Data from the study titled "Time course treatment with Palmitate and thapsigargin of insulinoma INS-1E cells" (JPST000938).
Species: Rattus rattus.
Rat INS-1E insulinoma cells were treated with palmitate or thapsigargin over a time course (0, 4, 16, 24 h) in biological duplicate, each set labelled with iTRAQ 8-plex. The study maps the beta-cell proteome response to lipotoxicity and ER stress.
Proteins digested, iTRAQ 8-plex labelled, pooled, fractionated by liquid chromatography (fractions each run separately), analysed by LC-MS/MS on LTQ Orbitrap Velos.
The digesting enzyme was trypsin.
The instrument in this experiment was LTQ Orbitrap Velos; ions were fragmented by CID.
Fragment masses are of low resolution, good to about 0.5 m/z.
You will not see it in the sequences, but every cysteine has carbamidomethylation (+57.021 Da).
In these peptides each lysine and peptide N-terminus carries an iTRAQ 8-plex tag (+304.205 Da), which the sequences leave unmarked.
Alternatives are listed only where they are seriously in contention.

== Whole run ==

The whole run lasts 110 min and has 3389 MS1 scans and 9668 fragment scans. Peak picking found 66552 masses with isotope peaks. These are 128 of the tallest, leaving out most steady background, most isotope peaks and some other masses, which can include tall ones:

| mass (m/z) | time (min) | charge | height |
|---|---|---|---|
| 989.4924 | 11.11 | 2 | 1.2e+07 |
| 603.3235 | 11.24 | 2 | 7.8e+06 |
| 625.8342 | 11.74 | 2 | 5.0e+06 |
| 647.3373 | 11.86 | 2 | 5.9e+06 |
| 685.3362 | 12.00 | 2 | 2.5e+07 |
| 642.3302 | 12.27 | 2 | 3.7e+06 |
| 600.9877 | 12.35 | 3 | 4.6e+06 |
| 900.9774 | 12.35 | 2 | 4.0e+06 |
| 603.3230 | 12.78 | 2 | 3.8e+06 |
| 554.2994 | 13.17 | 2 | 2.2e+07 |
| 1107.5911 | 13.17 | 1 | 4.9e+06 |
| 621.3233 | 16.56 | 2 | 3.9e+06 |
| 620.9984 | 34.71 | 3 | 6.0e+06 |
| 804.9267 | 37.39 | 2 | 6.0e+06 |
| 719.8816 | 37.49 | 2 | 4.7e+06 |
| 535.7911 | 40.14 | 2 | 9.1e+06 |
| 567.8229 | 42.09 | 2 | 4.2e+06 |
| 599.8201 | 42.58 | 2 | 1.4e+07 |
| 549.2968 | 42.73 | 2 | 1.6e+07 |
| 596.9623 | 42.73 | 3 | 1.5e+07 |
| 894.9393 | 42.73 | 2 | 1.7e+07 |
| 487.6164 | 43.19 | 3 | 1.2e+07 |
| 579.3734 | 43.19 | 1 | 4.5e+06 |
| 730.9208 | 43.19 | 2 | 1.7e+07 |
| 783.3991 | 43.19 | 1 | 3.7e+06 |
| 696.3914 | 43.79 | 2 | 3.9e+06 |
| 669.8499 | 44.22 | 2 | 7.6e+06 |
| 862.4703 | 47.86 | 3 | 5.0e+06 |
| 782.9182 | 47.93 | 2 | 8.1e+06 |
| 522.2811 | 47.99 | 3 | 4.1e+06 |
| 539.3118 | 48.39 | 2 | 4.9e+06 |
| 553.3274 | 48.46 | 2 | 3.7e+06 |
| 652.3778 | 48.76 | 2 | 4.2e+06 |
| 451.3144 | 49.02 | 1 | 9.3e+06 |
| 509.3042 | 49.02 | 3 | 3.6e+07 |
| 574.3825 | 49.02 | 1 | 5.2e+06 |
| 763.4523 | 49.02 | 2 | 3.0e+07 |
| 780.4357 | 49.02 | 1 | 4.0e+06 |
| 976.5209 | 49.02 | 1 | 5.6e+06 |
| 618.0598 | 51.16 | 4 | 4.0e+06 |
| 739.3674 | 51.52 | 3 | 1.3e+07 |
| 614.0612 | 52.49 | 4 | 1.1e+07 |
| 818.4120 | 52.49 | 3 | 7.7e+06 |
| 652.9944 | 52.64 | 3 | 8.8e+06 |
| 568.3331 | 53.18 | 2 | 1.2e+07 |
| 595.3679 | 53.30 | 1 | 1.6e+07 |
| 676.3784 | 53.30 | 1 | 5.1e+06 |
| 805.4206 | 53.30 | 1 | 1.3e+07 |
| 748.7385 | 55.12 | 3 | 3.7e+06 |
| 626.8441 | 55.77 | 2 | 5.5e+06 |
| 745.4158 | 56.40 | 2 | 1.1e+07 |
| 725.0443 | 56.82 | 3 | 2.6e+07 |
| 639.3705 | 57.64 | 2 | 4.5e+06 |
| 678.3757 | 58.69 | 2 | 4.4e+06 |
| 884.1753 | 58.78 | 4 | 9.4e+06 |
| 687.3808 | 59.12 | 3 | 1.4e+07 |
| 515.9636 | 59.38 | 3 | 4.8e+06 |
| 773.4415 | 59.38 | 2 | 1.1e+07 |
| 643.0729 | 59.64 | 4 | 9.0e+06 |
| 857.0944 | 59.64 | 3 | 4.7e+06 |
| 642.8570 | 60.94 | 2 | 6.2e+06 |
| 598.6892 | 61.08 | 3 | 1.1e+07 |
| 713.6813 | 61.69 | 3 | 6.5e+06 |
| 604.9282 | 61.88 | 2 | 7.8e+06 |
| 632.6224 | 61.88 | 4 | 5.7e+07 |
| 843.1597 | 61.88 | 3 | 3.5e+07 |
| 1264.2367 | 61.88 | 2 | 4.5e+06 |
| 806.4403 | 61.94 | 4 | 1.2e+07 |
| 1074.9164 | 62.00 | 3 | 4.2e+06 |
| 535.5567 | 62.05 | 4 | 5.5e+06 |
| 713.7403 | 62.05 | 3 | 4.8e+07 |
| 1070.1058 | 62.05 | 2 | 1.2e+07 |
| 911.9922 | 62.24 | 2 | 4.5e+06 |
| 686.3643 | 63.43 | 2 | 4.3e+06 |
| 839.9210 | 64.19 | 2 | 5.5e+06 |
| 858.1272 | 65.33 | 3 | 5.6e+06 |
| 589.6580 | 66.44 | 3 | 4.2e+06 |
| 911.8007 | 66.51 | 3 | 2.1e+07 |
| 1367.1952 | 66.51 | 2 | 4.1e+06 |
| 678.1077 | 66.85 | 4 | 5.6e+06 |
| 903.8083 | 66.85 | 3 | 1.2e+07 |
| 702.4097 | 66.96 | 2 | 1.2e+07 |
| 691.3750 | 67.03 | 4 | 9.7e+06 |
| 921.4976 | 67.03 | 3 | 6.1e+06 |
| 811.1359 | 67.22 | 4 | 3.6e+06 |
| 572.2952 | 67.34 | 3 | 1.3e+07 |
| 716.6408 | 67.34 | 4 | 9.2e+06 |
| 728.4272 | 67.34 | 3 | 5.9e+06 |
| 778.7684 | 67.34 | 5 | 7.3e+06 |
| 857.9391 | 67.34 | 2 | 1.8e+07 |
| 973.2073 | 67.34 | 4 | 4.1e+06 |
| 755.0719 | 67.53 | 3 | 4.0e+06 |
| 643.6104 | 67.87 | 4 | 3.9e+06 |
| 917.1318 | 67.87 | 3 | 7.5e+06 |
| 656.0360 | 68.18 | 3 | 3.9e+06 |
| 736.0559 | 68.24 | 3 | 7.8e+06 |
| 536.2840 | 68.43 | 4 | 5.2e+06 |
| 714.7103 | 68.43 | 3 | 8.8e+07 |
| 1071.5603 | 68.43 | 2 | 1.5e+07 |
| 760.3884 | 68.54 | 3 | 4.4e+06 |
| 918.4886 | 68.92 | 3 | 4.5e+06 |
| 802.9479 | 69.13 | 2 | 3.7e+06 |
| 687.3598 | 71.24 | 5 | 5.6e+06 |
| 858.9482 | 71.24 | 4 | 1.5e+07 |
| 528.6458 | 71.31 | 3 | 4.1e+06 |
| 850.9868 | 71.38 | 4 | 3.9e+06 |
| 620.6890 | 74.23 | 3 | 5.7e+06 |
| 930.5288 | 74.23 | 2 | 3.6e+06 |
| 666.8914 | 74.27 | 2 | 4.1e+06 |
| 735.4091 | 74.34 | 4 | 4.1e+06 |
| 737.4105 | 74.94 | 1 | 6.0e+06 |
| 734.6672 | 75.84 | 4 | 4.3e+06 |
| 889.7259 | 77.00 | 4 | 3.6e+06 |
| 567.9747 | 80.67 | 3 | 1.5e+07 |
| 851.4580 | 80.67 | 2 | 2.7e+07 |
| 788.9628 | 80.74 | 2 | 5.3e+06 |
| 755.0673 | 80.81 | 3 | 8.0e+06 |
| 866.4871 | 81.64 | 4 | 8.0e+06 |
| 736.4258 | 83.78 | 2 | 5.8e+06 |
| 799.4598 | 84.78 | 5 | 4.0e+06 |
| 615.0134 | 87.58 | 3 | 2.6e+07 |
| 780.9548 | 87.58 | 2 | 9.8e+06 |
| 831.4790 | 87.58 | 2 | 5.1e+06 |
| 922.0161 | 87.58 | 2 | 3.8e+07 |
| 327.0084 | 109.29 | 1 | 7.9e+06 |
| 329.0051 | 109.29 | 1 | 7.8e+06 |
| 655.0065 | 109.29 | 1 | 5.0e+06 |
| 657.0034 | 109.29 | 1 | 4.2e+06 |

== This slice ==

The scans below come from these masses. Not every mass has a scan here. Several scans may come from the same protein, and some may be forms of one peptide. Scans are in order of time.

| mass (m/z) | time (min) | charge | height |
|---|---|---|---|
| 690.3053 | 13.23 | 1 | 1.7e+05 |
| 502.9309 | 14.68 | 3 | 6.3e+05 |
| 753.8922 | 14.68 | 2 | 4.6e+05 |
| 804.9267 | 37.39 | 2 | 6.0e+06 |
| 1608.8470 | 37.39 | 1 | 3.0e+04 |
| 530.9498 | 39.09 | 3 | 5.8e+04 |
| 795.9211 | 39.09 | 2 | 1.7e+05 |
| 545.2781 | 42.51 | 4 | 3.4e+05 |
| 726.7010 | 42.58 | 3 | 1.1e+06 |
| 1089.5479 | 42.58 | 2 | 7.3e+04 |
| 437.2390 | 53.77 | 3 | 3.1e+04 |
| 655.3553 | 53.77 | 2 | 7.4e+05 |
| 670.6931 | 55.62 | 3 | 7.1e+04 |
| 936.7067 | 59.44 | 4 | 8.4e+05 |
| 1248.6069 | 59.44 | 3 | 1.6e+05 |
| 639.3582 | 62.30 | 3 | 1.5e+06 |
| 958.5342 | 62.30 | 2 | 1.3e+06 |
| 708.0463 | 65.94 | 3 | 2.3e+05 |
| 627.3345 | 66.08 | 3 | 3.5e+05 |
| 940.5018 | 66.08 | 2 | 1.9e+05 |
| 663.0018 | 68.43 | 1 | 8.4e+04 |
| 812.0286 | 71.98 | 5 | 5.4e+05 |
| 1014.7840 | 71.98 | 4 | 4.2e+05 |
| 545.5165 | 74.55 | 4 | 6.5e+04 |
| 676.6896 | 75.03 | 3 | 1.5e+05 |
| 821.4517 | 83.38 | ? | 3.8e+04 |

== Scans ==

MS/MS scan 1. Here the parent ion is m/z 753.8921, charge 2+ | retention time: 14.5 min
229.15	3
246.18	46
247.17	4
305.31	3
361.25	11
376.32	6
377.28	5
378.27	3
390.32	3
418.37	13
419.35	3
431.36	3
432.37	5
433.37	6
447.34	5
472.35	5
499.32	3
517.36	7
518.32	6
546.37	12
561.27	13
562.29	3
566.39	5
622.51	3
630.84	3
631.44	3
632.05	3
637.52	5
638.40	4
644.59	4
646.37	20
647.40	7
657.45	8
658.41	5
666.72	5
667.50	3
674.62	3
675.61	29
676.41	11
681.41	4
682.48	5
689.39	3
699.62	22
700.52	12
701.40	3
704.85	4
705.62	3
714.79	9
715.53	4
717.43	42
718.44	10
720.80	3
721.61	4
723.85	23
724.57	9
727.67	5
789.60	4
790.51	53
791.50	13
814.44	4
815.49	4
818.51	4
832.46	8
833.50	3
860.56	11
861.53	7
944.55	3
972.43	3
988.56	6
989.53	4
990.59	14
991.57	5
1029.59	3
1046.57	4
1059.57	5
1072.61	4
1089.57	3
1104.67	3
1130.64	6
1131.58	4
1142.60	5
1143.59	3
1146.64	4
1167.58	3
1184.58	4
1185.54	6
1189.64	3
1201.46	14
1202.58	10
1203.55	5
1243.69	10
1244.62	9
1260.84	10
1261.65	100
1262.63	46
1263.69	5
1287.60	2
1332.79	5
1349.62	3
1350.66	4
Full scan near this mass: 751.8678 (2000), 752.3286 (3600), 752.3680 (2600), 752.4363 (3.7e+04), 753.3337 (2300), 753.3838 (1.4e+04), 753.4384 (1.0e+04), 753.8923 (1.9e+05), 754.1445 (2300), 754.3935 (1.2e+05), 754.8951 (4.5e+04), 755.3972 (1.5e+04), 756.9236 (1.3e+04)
Likeliest peptide: LQEDAERDAR
Conf.: very high, 99%
Also possible: none close
Peak annotations: 229.15 -> y2-NH3; 246.18 -> y2; 361.25 -> y3; 390.32 -> a1; 418.37 -> b1; 419.35 -> b1 iso1; 499.32 -> y4-H2O; 517.36 -> y4; 546.37 -> b2; 646.37 -> y5; 657.45 -> b3-H2O; 675.61 -> b3; 676.41 -> b3 iso1; 717.43 -> y6; 718.44 -> y6 iso1; 790.51 -> b4; 791.50 -> b4 iso1; 814.44 -> y7-H2O; 832.46 -> y7; 861.53 -> b5; 944.55 -> y8-NH3; 990.59 -> b6; 991.57 -> b6 iso1; 1072.61 -> y9-NH3; 1089.57 -> y9; 1146.64 -> b7; 1243.69 -> b8-H2O; 1261.65 -> b8; 1262.63 -> b8 iso1; 1332.79 -> b9

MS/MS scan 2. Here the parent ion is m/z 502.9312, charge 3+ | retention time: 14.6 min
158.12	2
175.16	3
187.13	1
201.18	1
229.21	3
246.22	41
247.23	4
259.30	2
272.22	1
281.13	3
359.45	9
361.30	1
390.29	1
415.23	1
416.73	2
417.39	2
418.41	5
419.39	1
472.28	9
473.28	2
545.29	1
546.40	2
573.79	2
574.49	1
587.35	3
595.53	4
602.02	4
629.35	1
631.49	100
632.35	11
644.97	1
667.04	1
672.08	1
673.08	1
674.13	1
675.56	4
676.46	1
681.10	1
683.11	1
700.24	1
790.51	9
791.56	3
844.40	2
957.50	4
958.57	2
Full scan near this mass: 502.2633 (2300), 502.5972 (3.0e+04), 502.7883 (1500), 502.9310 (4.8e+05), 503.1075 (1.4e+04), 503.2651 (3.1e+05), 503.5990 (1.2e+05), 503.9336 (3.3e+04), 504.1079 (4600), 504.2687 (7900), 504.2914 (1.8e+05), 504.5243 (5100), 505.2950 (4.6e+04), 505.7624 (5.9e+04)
The same neutral mass as scan 1, in a different charge state and at about the same time. Shared peaks include scan 1's b1, b2, b3, b4 and y2.
Likeliest peptide: LQEDAERDAR
Conf.: very high, 99%
Also possible: none close
Peak annotations: 175.16 -> y1; 229.21 -> y2-NH3; 246.22 -> y2; 359.45 -> y6²⁺; 416.73 -> y7²⁺; 418.41 -> b1; 419.39 -> b1 iso1; 472.28 -> y8-H2O²⁺; 546.40 -> b2; 631.49 -> b8²⁺; 675.56 -> b3; 676.46 -> b3 iso1; 790.51 -> b4; 791.56 -> b4 iso1

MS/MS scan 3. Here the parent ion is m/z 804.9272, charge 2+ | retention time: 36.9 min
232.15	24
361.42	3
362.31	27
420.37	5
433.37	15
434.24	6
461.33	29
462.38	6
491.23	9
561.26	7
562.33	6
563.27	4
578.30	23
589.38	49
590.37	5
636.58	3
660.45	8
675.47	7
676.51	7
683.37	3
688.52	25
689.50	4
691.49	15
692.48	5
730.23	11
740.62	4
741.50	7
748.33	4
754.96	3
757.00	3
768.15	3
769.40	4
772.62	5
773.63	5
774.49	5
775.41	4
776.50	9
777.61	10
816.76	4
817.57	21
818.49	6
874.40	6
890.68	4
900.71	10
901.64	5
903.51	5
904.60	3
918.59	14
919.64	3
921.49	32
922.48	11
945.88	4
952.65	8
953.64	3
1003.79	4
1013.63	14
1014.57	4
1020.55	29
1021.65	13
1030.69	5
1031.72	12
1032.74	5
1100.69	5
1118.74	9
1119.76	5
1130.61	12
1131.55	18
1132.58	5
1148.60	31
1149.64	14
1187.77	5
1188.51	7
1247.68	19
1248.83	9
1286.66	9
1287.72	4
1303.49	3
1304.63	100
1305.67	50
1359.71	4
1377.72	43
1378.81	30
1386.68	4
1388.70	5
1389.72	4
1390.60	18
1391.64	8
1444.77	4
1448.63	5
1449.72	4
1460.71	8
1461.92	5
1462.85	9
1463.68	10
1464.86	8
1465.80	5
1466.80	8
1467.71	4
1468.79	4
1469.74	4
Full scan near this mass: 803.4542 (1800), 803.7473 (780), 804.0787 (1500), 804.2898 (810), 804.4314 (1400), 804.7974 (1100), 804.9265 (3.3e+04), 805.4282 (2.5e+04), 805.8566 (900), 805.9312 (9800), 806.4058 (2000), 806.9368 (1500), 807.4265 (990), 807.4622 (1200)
Likeliest peptide: GVQVETISSGDGR
Conf.: very high, 99%
Also possible: none close
Peak annotations: 232.15 -> y2; 362.31 -> b1; 433.37 -> a2; 461.33 -> b2; 462.38 -> b2 iso1; 491.23 -> y5; 561.26 -> y6-NH3; 578.30 -> y6; 589.38 -> b3; 590.37 -> b3 iso1; 660.45 -> a4; 688.52 -> b4; 689.50 -> b4 iso1; 691.49 -> y7; 692.48 -> y7 iso1; 817.57 -> b5; 818.49 -> b5 iso1; 903.51 -> y9-H2O; 904.60 -> y9-H2O iso1; 918.59 -> b6; 919.64 -> b6 iso1; 921.49 -> y9; 922.48 -> y9 iso1; 1013.63 -> b7-H2O; 1020.55 -> y10; 1021.65 -> y10 iso1; 1031.72 -> b7; 1032.74 -> b7 iso1; 1100.69 -> b8-H2O; 1118.74 -> b8; 1119.76 -> b8 iso1; 1130.61 -> y11-H2O; 1131.55 -> y11-NH3; 1132.58 -> y11-NH3 iso1; 1148.60 -> y11; 1149.64 -> y11 iso1; 1187.77 -> b9-H2O; 1247.68 -> y12; 1248.83 -> y12 iso1; 1359.71 -> b11-H2O; 1377.72 -> b11; 1378.81 -> b11 iso1

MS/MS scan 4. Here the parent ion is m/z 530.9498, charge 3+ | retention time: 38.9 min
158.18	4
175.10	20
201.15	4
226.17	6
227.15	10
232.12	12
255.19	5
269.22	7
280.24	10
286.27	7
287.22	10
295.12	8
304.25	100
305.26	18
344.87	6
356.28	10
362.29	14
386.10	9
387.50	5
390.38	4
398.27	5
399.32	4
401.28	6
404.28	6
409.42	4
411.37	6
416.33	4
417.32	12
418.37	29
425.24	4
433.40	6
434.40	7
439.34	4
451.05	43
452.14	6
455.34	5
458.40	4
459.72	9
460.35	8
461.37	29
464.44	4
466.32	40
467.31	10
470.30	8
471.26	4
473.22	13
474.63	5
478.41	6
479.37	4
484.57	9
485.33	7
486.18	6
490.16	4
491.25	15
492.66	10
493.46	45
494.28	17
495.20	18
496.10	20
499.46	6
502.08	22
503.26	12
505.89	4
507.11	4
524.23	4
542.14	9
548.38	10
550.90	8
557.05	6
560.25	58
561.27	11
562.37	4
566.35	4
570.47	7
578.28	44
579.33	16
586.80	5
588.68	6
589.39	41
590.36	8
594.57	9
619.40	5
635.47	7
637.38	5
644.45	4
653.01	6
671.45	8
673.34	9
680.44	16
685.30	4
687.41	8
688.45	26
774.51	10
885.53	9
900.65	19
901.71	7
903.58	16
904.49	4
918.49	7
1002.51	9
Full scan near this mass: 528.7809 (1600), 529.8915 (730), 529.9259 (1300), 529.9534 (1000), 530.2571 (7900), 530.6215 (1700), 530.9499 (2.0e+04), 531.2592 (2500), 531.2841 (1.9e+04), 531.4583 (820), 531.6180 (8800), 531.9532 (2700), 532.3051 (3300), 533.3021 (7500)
Likeliest peptide: unidentified

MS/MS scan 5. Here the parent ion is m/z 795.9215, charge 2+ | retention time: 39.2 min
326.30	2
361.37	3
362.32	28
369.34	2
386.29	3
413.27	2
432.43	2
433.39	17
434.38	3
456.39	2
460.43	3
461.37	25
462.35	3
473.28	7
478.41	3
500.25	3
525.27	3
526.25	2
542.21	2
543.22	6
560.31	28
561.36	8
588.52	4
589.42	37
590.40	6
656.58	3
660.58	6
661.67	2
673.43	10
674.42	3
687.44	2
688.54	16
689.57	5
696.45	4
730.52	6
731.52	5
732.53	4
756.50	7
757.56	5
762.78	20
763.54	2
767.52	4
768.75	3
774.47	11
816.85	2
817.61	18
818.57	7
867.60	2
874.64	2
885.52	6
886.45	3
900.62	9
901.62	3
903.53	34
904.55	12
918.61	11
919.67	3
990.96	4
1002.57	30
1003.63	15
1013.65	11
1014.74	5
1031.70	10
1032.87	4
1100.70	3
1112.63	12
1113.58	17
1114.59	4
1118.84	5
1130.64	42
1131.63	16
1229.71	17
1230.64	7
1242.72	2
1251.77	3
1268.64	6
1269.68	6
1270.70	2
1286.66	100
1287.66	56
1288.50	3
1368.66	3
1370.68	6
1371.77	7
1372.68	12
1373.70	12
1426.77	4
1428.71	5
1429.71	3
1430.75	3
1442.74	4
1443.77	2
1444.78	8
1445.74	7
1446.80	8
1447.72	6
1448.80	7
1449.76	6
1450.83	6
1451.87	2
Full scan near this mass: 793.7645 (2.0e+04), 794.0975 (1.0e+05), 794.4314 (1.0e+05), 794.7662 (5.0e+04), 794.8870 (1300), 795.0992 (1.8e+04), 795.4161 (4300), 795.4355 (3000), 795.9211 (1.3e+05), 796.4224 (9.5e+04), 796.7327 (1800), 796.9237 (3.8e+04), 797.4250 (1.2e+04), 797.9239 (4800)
Compared with scan 3, the neutral mass is about 18.01 Da lighter. Shared peaks include scan 3's b1, b2, b3, b4, b5, b6, b7 and b8. Moved by the same mass: scan 3's y5 to 473.28, y6 to 560.31, y7 to 673.43, y9 to 903.53, y10 to 1002.57.
Likeliest peptide: GVQVETISSGD(-h2o)GR
Conf.: moderate, 70%
Also possible: GVQVETISS(-h2o)GDGR (very low, 10%)
Peak annotations, assuming the first: 362.32 -> b1; 386.29 -> y4; 433.39 -> a2; 461.37 -> b2; 462.35 -> b2 iso1; 473.28 -> y5; 560.31 -> y6; 589.42 -> b3; 590.40 -> b3 iso1; 660.58 -> a4; 673.43 -> y7; 674.42 -> y7 iso1; 688.54 -> b4; 689.57 -> b4 iso1; 756.50 -> y8-H2O; 774.47 -> y8; 817.61 -> b5; 818.57 -> b5 iso1; 885.52 -> y9-H2O; 900.62 -> b6-H2O; 903.53 -> y9; 904.55 -> y9 iso1; 918.61 -> b6; 919.67 -> b6 iso1; 1002.57 -> y10; 1003.63 -> y10 iso1; 1013.65 -> b7-H2O; 1031.70 -> b7; 1032.87 -> b7 iso1; 1100.70 -> b8-H2O; 1112.63 -> y11-H2O; 1113.58 -> y11-NH3; 1114.59 -> y11-NH3 iso1; 1118.84 -> b8; 1130.64 -> y11; 1131.63 -> y11 iso1; 1229.71 -> y12; 1230.64 -> y12 iso1

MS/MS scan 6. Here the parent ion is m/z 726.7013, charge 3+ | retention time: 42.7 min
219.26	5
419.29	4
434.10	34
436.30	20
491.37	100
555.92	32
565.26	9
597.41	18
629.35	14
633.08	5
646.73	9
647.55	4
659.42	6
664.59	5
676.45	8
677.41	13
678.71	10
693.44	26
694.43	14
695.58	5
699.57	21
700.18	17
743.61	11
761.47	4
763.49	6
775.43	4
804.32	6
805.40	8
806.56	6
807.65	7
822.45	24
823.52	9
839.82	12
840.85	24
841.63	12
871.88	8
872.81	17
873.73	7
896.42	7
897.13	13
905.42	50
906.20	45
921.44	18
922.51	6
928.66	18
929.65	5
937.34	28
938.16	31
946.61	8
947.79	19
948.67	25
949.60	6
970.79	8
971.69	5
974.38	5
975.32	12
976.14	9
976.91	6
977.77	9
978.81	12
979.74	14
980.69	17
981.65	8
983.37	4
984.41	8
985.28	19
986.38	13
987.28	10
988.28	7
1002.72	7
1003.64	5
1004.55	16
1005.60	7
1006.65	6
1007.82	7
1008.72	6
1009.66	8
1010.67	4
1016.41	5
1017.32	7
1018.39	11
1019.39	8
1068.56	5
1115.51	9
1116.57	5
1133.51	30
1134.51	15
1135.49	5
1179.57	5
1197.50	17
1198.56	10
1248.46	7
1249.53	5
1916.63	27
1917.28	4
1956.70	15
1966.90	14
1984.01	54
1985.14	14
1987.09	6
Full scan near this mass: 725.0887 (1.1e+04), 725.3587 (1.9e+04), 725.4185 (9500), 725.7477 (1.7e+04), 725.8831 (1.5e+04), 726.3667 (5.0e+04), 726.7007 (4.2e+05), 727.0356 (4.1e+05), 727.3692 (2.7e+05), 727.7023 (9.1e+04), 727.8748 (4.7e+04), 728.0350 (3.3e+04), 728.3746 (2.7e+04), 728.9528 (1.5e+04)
Likeliest peptide: EKDEM(ox)VEQEFNR
Conf.: very high, 99%
Also possible: none close
Peak annotations: 419.29 -> y3-NH3; 434.10 -> b2²⁺; 436.30 -> y3; 491.37 -> b3²⁺; 555.92 -> b4²⁺; 565.26 -> y4; 629.35 -> b5²⁺; 678.71 -> b6²⁺; 693.44 -> y5; 694.43 -> y5 iso1; 743.61 -> b7²⁺; 805.40 -> y6-NH3; 807.65 -> b8²⁺; 822.45 -> y6; 823.52 -> y6 iso1; 871.88 -> b9²⁺; 872.81 -> y11²⁺; 921.44 -> y7; 922.51 -> y7 iso1; 981.65 -> b3; 1002.72 -> b11²⁺; 1068.56 -> y8; 1179.57 -> y9-H2O; 1197.50 -> y9; 1198.56 -> y9 iso1

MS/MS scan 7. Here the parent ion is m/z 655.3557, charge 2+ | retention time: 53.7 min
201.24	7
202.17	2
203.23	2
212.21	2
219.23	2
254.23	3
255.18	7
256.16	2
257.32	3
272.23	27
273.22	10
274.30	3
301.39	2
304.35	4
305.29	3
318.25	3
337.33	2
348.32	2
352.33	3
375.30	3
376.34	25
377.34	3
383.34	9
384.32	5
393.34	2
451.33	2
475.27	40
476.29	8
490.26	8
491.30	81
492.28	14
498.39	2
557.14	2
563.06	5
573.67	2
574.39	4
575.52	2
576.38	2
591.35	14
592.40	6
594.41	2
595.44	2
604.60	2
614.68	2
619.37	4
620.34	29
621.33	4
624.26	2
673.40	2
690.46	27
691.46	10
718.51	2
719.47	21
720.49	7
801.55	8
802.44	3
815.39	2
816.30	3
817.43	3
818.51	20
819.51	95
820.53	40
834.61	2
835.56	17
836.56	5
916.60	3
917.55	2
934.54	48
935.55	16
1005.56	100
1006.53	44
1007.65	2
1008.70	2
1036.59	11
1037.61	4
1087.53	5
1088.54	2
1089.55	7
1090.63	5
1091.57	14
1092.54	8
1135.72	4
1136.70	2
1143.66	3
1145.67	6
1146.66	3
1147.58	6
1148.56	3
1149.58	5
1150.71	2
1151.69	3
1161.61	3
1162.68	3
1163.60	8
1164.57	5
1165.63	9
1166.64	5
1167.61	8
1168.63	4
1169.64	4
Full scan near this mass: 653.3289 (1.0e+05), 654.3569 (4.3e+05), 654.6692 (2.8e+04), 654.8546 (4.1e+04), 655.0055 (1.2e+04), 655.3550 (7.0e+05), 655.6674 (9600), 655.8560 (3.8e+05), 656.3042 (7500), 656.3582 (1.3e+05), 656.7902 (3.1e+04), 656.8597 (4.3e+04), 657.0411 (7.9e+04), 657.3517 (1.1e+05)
Likeliest peptide: ADEVVW(diox)VR
Conf.: high, 90%
Also possible: none close
Peak annotations: 257.32 -> y2-NH3; 348.32 -> a1; 376.34 -> b1; 377.34 -> b1 iso1; 475.27 -> y3-NH3; 476.29 -> y3-NH3 iso1; 491.30 -> b2; 492.28 -> y3; 574.39 -> y4-NH3; 591.35 -> y4; 620.34 -> b3; 621.33 -> b3 iso1; 690.46 -> y5; 691.46 -> y5 iso1; 719.47 -> b4; 720.49 -> b4 iso1; 818.51 -> b5; 819.51 -> y6; 820.53 -> y6 iso1; 916.60 -> y7-H2O; 934.54 -> y7; 935.55 -> y7 iso1; 1036.59 -> b6; 1037.61 -> b6 iso1; 1135.72 -> b7; 1136.70 -> b7 iso1

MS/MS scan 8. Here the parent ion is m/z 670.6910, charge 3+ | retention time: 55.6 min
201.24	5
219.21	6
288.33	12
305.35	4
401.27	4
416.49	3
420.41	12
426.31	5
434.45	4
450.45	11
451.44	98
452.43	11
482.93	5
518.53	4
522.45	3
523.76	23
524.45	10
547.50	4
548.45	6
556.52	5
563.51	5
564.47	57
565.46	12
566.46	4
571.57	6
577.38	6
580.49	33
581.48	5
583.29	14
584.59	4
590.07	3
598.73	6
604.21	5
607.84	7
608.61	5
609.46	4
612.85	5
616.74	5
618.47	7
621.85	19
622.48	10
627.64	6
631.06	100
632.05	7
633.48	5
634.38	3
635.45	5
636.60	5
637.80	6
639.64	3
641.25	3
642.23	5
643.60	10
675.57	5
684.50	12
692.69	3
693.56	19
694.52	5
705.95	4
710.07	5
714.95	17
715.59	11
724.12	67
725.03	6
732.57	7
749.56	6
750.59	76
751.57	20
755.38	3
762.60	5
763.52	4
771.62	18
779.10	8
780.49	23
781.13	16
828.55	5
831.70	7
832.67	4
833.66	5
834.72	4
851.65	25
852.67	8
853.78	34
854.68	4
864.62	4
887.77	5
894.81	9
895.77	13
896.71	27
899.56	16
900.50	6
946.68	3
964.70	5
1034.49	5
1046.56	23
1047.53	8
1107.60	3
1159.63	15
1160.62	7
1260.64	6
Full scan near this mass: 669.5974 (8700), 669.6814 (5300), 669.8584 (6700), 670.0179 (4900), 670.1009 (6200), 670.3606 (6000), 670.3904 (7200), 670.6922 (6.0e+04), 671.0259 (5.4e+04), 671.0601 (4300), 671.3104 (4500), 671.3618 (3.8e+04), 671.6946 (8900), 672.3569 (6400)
Likeliest peptide: DYTSGAM(ox)LTGELK
Conf.: very high, 99%
Also possible: none close
Peak annotations: 420.41 -> b1; 450.45 -> b6²⁺; 451.44 -> y1; 452.43 -> y1 iso1; 482.93 -> y6²⁺; 523.76 -> b7²⁺; 556.52 -> y7²⁺; 564.47 -> y2; 565.46 -> y2 iso1; 580.49 -> b8²⁺; 621.85 -> b9-H2O²⁺; 631.06 -> b9²⁺; 675.57 -> y3-H2O; 684.50 -> b3; 693.56 -> y3; 694.52 -> y3 iso1; 724.12 -> b11²⁺; 732.57 -> y4-H2O; 750.59 -> y4; 751.57 -> y4 iso1; 771.62 -> b12-H2O²⁺ or b4; 780.49 -> b12²⁺; 828.55 -> b5; 833.66 -> y5-H2O; 834.72 -> y5-H2O iso1; 851.65 -> y5; 852.67 -> y5 iso1; 899.56 -> b6; 900.50 -> b6 iso1; 964.70 -> y6; 1046.56 -> b7; 1047.53 -> b7 iso1; 1159.63 -> b8; 1160.62 -> b8 iso1; 1260.64 -> b9

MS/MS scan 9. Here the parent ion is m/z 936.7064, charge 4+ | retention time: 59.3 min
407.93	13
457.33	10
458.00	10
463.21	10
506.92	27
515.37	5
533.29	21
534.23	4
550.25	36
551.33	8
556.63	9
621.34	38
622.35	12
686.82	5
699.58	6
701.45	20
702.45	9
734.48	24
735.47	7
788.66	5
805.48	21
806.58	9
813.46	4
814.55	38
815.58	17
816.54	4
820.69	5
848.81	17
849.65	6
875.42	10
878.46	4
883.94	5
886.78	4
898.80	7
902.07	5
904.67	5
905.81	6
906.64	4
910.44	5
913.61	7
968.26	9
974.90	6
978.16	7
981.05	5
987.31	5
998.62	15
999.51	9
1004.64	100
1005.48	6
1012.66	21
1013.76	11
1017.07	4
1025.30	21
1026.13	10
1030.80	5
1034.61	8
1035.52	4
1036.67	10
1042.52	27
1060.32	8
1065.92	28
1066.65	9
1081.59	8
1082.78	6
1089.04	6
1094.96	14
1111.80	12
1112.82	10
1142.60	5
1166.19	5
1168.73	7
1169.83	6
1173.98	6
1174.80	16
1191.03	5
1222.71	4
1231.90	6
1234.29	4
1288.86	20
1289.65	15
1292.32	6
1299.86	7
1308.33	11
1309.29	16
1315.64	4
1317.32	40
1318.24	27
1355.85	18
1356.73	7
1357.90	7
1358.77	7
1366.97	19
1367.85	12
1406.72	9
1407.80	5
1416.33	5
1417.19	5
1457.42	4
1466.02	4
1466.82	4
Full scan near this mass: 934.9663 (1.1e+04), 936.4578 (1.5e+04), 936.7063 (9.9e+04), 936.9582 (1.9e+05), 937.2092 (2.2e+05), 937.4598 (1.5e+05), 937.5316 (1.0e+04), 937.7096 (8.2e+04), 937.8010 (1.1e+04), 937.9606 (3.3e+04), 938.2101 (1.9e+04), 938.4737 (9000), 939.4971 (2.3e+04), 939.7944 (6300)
Likeliest peptide: NNPAIVVVGNN(deam)GQINYDHQNDGATQALASCQR
Conf.: high, 85%
Also possible: NNPAIVVVGN(deam)NGQINYDHQNDGATQALASCQR (very low, 10%)
Peak annotations, assuming the first: 407.93 -> b5²⁺; 463.21 -> y3; 515.37 -> b2-H2O; 533.29 -> b2 or y4-NH3; 550.25 -> y4; 551.33 -> y4 iso1; 621.34 -> y5; 622.35 -> y5 iso1; 701.45 -> b4; 702.45 -> b4 iso1; 734.48 -> y6; 735.47 -> y6 iso1; 805.48 -> y7; 806.58 -> y7 iso1; 814.55 -> b5; 815.58 -> b5 iso1; 913.61 -> b6; 968.26 -> y17²⁺; 1012.66 -> b7; 1013.76 -> b7 iso1; 1025.30 -> y18²⁺; 1034.61 -> y9; 1035.52 -> y9 iso1; 1081.59 -> y19²⁺; 1111.80 -> b8; 1112.82 -> b8 iso1; 1168.73 -> b9; 1234.29 -> b20²⁺; 1288.86 -> y23²⁺; 1317.32 -> y24²⁺; 1355.85 -> b23²⁺; 1366.97 -> y25²⁺; 1416.33 -> y26²⁺

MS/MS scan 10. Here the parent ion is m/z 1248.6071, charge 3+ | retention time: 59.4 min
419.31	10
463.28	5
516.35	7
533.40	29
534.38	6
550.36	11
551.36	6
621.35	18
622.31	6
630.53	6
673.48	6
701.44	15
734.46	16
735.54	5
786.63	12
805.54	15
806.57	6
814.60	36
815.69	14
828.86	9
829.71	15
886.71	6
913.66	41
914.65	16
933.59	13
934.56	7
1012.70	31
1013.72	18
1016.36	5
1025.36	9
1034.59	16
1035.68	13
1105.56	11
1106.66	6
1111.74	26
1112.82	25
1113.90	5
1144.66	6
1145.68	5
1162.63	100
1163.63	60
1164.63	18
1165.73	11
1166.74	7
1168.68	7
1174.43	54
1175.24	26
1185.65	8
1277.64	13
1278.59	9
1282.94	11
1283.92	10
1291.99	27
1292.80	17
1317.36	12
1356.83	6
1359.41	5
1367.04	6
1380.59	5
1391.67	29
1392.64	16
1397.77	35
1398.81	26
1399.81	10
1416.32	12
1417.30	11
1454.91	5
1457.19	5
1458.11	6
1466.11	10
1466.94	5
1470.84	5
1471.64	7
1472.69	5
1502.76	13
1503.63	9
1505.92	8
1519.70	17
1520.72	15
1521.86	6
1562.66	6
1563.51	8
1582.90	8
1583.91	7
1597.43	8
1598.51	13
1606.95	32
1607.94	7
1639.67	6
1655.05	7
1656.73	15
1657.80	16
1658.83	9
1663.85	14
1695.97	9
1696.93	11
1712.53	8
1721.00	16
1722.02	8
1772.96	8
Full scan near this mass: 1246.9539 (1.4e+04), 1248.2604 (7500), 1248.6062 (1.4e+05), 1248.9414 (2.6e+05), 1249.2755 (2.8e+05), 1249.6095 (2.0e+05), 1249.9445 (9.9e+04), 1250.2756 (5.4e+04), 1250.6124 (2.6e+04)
The same neutral mass as scan 9, in a different charge state and at about the same time. Recurring here: scan 9's y4, y5, y6, y7, y9, y18²⁺, y24²⁺ and y26²⁺.
Likeliest peptide: NNPAIVVVGNN(deam)GQINYDHQNDGATQALASCQR
Conf.: high, 95%
Also possible: none close
Peak annotations: 419.31 -> b1; 463.28 -> y3; 516.35 -> b2-NH3; 533.40 -> b2; 534.38 -> b2 iso1; 550.36 -> y4; 621.35 -> y5; 622.31 -> y5 iso1; 630.53 -> b3; 673.48 -> a4; 701.44 -> b4; 734.46 -> y6; 735.54 -> y6 iso1; 805.54 -> y7; 806.57 -> y7 iso1; 814.60 -> b5; 815.69 -> b5 iso1; 886.71 -> y16²⁺; 913.66 -> b6; 914.65 -> b6 iso1; 933.59 -> y8; 934.56 -> y8 iso1; 1012.70 -> b7; 1013.72 -> b7 iso1; 1025.36 -> y18²⁺; 1034.59 -> y9; 1035.68 -> y9 iso1; 1105.56 -> y10; 1106.66 -> y10 iso1; 1111.74 -> b8; 1144.66 -> y11-H2O; 1162.63 -> y11; 1163.63 -> y11 iso1; 1174.43 -> y21²⁺; 1277.64 -> y12; 1278.59 -> y12 iso1; 1282.94 -> b10 or b21-H2O²⁺; 1291.99 -> b21²⁺; 1317.36 -> y24²⁺; 1391.67 -> y13; 1392.64 -> y13 iso1; 1397.77 -> b11; 1398.81 -> b11 iso1; 1416.32 -> y26²⁺; 1454.91 -> b12; 1466.11 -> y27²⁺; 1502.76 -> y14-NH3; 1503.63 -> y14-NH3 iso1; 1505.92 -> b26²⁺; 1519.70 -> y14; 1520.72 -> y14 iso1; 1582.90 -> b13; 1583.91 -> b13 iso1; 1597.43 -> y30-H2O²⁺; 1656.73 -> y15; 1657.80 -> y15 iso1; 1695.97 -> b14; 1696.93 -> b14 iso1; 1712.53 -> b30-H2O²⁺

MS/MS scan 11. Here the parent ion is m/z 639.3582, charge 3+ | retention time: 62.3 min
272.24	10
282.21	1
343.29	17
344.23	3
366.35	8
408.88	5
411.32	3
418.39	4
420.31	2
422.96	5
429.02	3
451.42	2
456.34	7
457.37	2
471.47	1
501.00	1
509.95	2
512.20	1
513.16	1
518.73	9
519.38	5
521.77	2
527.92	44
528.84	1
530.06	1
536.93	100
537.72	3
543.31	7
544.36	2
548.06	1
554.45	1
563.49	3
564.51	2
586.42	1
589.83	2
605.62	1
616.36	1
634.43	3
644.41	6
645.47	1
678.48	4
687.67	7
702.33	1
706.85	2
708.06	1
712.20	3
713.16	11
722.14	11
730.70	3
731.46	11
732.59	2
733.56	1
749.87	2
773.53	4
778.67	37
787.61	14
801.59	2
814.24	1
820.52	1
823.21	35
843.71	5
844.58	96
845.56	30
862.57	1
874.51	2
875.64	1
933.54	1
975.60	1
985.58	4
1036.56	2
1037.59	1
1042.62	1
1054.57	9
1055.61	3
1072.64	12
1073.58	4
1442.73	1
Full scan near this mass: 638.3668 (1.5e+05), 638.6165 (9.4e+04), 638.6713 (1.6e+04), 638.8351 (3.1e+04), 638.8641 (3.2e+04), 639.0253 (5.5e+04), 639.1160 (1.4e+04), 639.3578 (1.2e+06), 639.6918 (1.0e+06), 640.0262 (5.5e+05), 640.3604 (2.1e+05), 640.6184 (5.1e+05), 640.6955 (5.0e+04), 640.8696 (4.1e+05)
Likeliest peptide: LTDPIPTTETSIAPR
Conf.: very high, 99%
Also possible: none close
Peak annotations: 272.24 -> y2; 343.29 -> y3; 366.35 -> b4²⁺; 418.39 -> b1; 456.34 -> y4; 457.37 -> y4 iso1; 519.38 -> b2; 527.92 -> y10-H2O²⁺; 536.93 -> y10²⁺; 543.31 -> y5; 544.36 -> y5 iso1; 563.49 -> b8-H2O²⁺; 634.43 -> b3; 644.41 -> y6; 645.47 -> y6 iso1; 678.48 -> b10-H2O²⁺; 687.67 -> b10²⁺; 722.14 -> b11-H2O²⁺; 731.46 -> b4; 732.59 -> b4 iso1; 773.53 -> y7; 778.67 -> b12-H2O²⁺; 787.61 -> b12²⁺; 823.21 -> b13²⁺; 844.58 -> b5; 845.56 -> b5 iso1; 874.51 -> y8; 875.64 -> y8 iso1; 975.60 -> y9; 1042.62 -> b7; 1054.57 -> y10-H2O; 1072.64 -> y10; 1073.58 -> y10 iso1

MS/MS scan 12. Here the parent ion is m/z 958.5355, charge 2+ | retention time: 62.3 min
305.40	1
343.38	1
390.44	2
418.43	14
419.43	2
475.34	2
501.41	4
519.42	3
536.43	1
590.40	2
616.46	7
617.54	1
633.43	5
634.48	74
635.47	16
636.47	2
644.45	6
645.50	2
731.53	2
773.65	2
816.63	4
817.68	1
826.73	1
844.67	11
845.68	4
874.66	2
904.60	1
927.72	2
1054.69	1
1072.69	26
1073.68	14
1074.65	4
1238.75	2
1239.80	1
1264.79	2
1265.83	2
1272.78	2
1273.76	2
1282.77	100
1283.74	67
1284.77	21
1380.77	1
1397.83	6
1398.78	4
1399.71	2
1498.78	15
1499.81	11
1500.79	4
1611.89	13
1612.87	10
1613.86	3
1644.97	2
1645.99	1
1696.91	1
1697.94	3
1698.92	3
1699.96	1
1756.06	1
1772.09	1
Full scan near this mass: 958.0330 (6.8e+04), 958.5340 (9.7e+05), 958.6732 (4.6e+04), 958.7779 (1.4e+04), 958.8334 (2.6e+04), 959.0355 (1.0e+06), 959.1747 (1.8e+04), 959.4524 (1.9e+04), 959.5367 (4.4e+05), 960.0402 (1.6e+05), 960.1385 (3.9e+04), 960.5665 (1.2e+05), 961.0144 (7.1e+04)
The same neutral mass as scan 11, at another charge and at about the same time. Recurring here: scan 11's b1, b2, b3, b4, b5, y6 and y10.
Likeliest peptide: LTDPIPTTETSIAPR
Conf.: very high, 99%
Also possible: none close
Peak annotations: 390.44 -> a1; 418.43 -> b1; 419.43 -> b1 iso1; 501.41 -> b2-H2O; 519.42 -> b2; 616.46 -> b3-H2O; 617.54 -> b3-H2O iso1; 634.48 -> b3; 635.47 -> b3 iso1; 644.45 -> y6; 645.50 -> y6 iso1; 731.53 -> b4; 816.63 -> a5; 844.67 -> b5; 845.68 -> b5 iso1; 1054.69 -> y10-H2O; 1072.69 -> y10; 1073.68 -> y10 iso1; 1264.79 -> y12-H2O; 1265.83 -> y12-NH3; 1272.78 -> b9; 1273.76 -> b9 iso1; 1282.77 -> y12; 1283.74 -> y12 iso1; 1397.83 -> y13; 1398.78 -> y13 iso1; 1498.78 -> y14; 1499.81 -> y14 iso1; 1644.97 -> b13; 1645.99 -> b13 iso1

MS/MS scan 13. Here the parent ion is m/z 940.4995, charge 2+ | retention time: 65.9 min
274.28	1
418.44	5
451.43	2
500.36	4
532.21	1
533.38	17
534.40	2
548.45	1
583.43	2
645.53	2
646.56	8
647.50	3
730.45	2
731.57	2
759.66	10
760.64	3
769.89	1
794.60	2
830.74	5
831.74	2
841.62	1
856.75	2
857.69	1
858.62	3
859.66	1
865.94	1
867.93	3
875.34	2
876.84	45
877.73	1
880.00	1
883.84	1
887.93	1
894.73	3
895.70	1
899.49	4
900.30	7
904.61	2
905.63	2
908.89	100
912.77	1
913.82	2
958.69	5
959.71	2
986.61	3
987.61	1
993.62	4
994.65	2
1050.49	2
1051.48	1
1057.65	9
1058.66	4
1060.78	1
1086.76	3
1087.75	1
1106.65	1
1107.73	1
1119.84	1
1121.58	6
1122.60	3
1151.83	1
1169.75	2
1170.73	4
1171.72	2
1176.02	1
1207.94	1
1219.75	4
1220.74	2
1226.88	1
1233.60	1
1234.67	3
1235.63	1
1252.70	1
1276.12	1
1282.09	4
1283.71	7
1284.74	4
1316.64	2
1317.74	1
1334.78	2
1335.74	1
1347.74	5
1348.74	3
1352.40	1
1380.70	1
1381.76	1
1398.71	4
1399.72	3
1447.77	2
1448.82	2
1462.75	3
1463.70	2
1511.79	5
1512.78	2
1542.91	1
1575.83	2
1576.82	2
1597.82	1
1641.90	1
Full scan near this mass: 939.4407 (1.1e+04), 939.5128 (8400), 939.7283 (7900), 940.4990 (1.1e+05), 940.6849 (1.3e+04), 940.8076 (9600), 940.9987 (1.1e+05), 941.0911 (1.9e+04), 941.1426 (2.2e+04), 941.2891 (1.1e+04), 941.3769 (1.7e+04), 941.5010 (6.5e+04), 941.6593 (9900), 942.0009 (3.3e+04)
Likeliest peptide: LDLIAQQM(ox)M(ox)PEVR
Conf.: very high, 99%
Also possible: none close
Peak annotations: 418.44 -> b1; 500.36 -> y4; 533.38 -> b2; 534.40 -> b2 iso1; 646.56 -> b3; 759.66 -> b4; 760.64 -> b4 iso1; 794.60 -> y6; 830.74 -> b5; 831.74 -> b5 iso1; 958.69 -> b6; 959.71 -> b6 iso1; 1050.49 -> y8; 1051.48 -> y8 iso1; 1086.76 -> b7; 1087.75 -> b7 iso1; 1121.58 -> y9; 1122.60 -> y9 iso1; 1234.67 -> y10; 1235.63 -> y10 iso1; 1347.74 -> y11; 1348.74 -> y11 iso1; 1462.75 -> y12; 1463.70 -> y12 iso1

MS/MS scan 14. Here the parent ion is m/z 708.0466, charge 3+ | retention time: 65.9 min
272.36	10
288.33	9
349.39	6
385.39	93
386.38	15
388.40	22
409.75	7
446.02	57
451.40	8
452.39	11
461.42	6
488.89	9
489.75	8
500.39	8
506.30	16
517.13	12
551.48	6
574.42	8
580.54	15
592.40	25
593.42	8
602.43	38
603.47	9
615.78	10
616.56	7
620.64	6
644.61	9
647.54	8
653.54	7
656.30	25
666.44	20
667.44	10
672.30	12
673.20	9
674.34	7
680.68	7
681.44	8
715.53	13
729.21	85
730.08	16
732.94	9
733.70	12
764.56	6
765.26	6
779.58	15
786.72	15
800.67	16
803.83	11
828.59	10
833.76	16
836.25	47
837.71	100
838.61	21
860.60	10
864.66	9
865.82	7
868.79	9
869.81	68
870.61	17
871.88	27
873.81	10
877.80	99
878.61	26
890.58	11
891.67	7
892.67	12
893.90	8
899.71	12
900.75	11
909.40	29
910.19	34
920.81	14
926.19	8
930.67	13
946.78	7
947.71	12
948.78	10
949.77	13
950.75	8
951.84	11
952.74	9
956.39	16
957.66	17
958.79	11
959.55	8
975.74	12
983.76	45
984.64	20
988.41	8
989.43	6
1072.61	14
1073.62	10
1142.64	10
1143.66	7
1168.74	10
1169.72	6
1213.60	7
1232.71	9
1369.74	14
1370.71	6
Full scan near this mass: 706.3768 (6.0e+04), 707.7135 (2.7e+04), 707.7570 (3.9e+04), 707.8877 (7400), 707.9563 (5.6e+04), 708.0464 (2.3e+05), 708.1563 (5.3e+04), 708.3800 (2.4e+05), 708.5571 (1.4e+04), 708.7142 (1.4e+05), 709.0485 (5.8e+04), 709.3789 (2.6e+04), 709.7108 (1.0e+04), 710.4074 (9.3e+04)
Likeliest peptide: M(ox)VDLLAGPDAYRDLPR
Conf.: very high, 99%
Also possible: none close
Peak annotations: 272.36 -> y2; 385.39 -> y3; 386.38 -> y3 iso1; 446.02 -> y7²⁺; 452.39 -> b1; 500.39 -> y4; 551.48 -> b2; 580.54 -> y10²⁺; 615.78 -> y11²⁺; 656.30 -> y5; 666.44 -> b3; 667.44 -> b3 iso1; 672.30 -> y12²⁺; 729.21 -> y13²⁺; 779.58 -> b4; 786.72 -> y14²⁺; 836.25 -> y15²⁺; 869.81 -> b13²⁺; 890.58 -> y7; 891.67 -> y7 iso1; 892.67 -> b5; 926.19 -> b14²⁺; 1213.60 -> y11-NH3; 1232.71 -> b9

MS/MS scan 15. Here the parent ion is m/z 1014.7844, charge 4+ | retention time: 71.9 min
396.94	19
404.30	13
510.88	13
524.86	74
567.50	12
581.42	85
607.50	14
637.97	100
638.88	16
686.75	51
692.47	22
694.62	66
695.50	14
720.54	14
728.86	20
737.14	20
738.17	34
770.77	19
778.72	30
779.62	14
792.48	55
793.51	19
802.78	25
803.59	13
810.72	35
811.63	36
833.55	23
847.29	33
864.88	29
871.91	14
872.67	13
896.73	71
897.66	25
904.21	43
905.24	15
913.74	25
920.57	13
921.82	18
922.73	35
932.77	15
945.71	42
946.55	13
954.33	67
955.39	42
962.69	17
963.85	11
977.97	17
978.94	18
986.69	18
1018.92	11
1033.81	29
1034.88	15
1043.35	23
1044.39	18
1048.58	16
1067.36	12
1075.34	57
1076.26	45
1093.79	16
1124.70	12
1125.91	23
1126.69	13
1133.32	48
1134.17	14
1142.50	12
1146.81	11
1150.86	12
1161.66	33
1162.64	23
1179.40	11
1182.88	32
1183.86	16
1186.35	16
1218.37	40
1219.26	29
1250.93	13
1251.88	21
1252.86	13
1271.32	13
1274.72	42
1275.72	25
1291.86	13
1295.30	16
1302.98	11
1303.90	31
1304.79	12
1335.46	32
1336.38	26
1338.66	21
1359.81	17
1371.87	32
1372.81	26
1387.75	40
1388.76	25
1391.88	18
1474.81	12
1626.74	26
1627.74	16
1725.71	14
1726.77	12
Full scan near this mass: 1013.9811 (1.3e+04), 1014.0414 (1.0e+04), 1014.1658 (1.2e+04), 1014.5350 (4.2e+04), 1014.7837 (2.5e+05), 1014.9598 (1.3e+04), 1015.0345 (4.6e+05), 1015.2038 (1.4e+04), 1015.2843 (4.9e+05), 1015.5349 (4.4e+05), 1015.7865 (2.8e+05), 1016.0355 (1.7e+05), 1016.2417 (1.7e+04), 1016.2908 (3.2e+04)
Likeliest peptide: SREDQQLLLSM(ox)ANTLEDGDM(ox)TPQLAEIIKR
Conf.: very high, 99%
Also possible: none close
Peak annotations: 396.94 -> b4²⁺; 524.86 -> b6²⁺; 581.42 -> b7²⁺; 607.50 -> y2; 637.97 -> b8²⁺ or y8²⁺; 686.75 -> y9²⁺; 694.62 -> b9²⁺; 720.54 -> y3; 737.14 -> y10²⁺; 738.17 -> b10²⁺; 792.48 -> b4; 793.51 -> b4 iso1; 810.72 -> y11²⁺; 811.63 -> b11²⁺; 833.55 -> y4; 847.29 -> b12²⁺; 896.73 -> y13²⁺; 904.21 -> b13²⁺; 920.57 -> b5; 962.69 -> y5; 963.85 -> y5 iso1; 1033.81 -> y6; 1034.88 -> y6 iso1; 1048.58 -> b6; 1075.34 -> y16²⁺; 1125.91 -> y17²⁺; 1133.32 -> b17²⁺; 1146.81 -> y7; 1161.66 -> b7 or b18²⁺; 1182.88 -> y18²⁺; 1218.37 -> y19²⁺; 1274.72 -> b8; 1275.72 -> b8 iso1; 1291.86 -> y20²⁺; 1335.46 -> y21²⁺; 1359.81 -> a9; 1371.87 -> y9; 1372.81 -> y9 iso1; 1387.75 -> b9; 1388.76 -> b9 iso1; 1391.88 -> y22²⁺ or b22²⁺; 1474.81 -> b10; 1725.71 -> b28²⁺

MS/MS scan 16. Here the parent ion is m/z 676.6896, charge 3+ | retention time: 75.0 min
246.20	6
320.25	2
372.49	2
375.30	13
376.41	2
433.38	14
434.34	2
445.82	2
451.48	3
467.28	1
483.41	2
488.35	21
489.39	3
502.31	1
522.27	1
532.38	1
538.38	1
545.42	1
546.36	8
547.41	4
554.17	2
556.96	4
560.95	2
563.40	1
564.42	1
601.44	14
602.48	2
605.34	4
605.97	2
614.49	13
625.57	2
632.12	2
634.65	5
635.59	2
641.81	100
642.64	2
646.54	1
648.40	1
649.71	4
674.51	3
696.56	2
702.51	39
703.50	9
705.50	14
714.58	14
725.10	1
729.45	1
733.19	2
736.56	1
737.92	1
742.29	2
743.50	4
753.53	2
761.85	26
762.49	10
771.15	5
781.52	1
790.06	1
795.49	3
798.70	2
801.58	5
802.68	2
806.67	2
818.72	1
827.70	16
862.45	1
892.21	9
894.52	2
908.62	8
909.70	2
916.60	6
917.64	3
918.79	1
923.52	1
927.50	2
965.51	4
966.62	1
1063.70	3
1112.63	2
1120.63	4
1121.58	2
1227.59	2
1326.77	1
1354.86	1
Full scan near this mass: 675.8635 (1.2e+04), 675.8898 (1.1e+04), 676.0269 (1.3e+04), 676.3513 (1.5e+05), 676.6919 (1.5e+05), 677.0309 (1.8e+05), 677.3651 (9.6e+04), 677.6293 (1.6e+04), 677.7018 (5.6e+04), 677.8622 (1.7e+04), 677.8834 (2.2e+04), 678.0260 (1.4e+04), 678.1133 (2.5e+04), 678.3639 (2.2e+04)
Likeliest peptide: QLQSFGM(ox)DVTLLEAR
Conf.: high, 90%
Also possible: none close
Peak annotations: 246.20 -> y2; 375.30 -> y3; 376.41 -> y3 iso1; 433.38 -> b1; 434.34 -> b1 iso1; 488.35 -> y4; 489.39 -> y4 iso1; 546.36 -> b2; 547.41 -> b2 iso1; 556.96 -> b7²⁺; 560.95 -> y10²⁺; 601.44 -> y5; 602.48 -> y5 iso1; 605.34 -> b8-H2O²⁺; 614.49 -> b8²⁺; 634.65 -> y11²⁺; 674.51 -> b3; 702.51 -> y6; 703.50 -> y6 iso1; 705.50 -> b10-H2O²⁺; 714.58 -> b10²⁺; 743.50 -> b4-H2O; 761.85 -> b11-H2O²⁺; 771.15 -> b11²⁺; 798.70 -> y14²⁺; 801.58 -> y7; 802.68 -> y7 iso1; 827.70 -> b12²⁺; 892.21 -> b13²⁺; 908.62 -> b5; 909.70 -> b5 iso1; 916.60 -> y8; 917.64 -> y8 iso1; 965.51 -> b6; 966.62 -> b6 iso1; 1063.70 -> y9; 1120.63 -> y10; 1121.58 -> y10 iso1; 1326.77 -> b9

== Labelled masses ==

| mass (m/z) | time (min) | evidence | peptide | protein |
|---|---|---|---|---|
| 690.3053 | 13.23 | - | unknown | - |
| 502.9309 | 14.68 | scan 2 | LQEDAERDAR | Gnat3 |
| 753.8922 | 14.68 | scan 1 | LQEDAERDAR | Gnat3 |
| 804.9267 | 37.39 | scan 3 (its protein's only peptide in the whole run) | GVQVETISSGDGR | Fkbp1a (rests on one peptide) |
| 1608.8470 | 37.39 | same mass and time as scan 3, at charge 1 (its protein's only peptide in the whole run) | GVQVETISSGDGR | Fkbp1a (rests on one peptide) |
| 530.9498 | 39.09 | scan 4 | unknown | - |
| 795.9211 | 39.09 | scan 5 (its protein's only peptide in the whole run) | GVQVETISSGD(-h2o)GR (uncertain) | Fkbp1a, if the peptide is right (rests on one peptide) |
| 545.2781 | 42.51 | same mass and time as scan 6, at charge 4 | EKDEM(ox)VEQEFNR | Kdm1a |
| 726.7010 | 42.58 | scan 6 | EKDEM(ox)VEQEFNR | Kdm1a |
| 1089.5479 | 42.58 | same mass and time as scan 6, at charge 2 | EKDEM(ox)VEQEFNR | Kdm1a |
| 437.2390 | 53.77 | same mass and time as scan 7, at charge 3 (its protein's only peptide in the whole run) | ADEVVW(diox)VR | Dars1 (rests on one peptide) |
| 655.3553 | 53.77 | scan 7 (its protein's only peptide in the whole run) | ADEVVW(diox)VR | Dars1 (rests on one peptide) |
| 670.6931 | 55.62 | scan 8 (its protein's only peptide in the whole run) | DYTSGAM(ox)LTGELK | Wars1 (rests on one peptide) |
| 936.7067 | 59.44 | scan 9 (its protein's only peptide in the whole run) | NNPAIVVVGNN(deam)GQINYDHQNDGATQALASCQR (site uncertain) | Lman1 (rests on one peptide) |
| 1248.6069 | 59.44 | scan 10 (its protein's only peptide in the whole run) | NNPAIVVVGNN(deam)GQINYDHQNDGATQALASCQR | Lman1 (rests on one peptide) |
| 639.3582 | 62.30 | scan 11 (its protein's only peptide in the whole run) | LTDPIPTTETSIAPR | RCG55996 (A6IAZ6) (rests on one peptide) |
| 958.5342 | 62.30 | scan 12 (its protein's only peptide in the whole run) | LTDPIPTTETSIAPR | RCG55996 (A6IAZ6) (rests on one peptide) |
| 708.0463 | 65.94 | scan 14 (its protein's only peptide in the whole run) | M(ox)VDLLAGPDAYRDLPR | Cdk5rap1 (rests on one peptide) |
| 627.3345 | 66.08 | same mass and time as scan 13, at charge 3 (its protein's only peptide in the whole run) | LDLIAQQM(ox)M(ox)PEVR | Atp6v1e1 (rests on one peptide) |
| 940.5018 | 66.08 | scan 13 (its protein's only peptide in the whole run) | LDLIAQQM(ox)M(ox)PEVR | Atp6v1e1 (rests on one peptide) |
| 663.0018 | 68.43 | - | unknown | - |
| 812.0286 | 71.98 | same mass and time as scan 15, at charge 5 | SREDQQLLLSM(ox)ANTLEDGDM(ox)TPQLAEIIKR | Gnat3 |
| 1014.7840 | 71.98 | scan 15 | SREDQQLLLSM(ox)ANTLEDGDM(ox)TPQLAEIIKR | Gnat3 |
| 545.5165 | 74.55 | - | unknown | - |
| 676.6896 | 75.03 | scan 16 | QLQSFGM(ox)DVTLLEAR | Kdm1a |
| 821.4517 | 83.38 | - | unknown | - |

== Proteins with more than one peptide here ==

- Scans 1, 2 and 15: 2 peptides of Guanine nucleotide-binding protein G(t) subunit alpha-3 (Gnat3, P29348, Rattus norvegicus). These scans cover residues 23-32 and 100-129 of its 354 residues.
- Scans 6 and 16: 2 peptides of Lysine-specific histone demethylase (Kdm1a, A0ABK0LI04, Rattus norvegicus). These scans cover residues 296-310 and 373-384 of its 860 residues.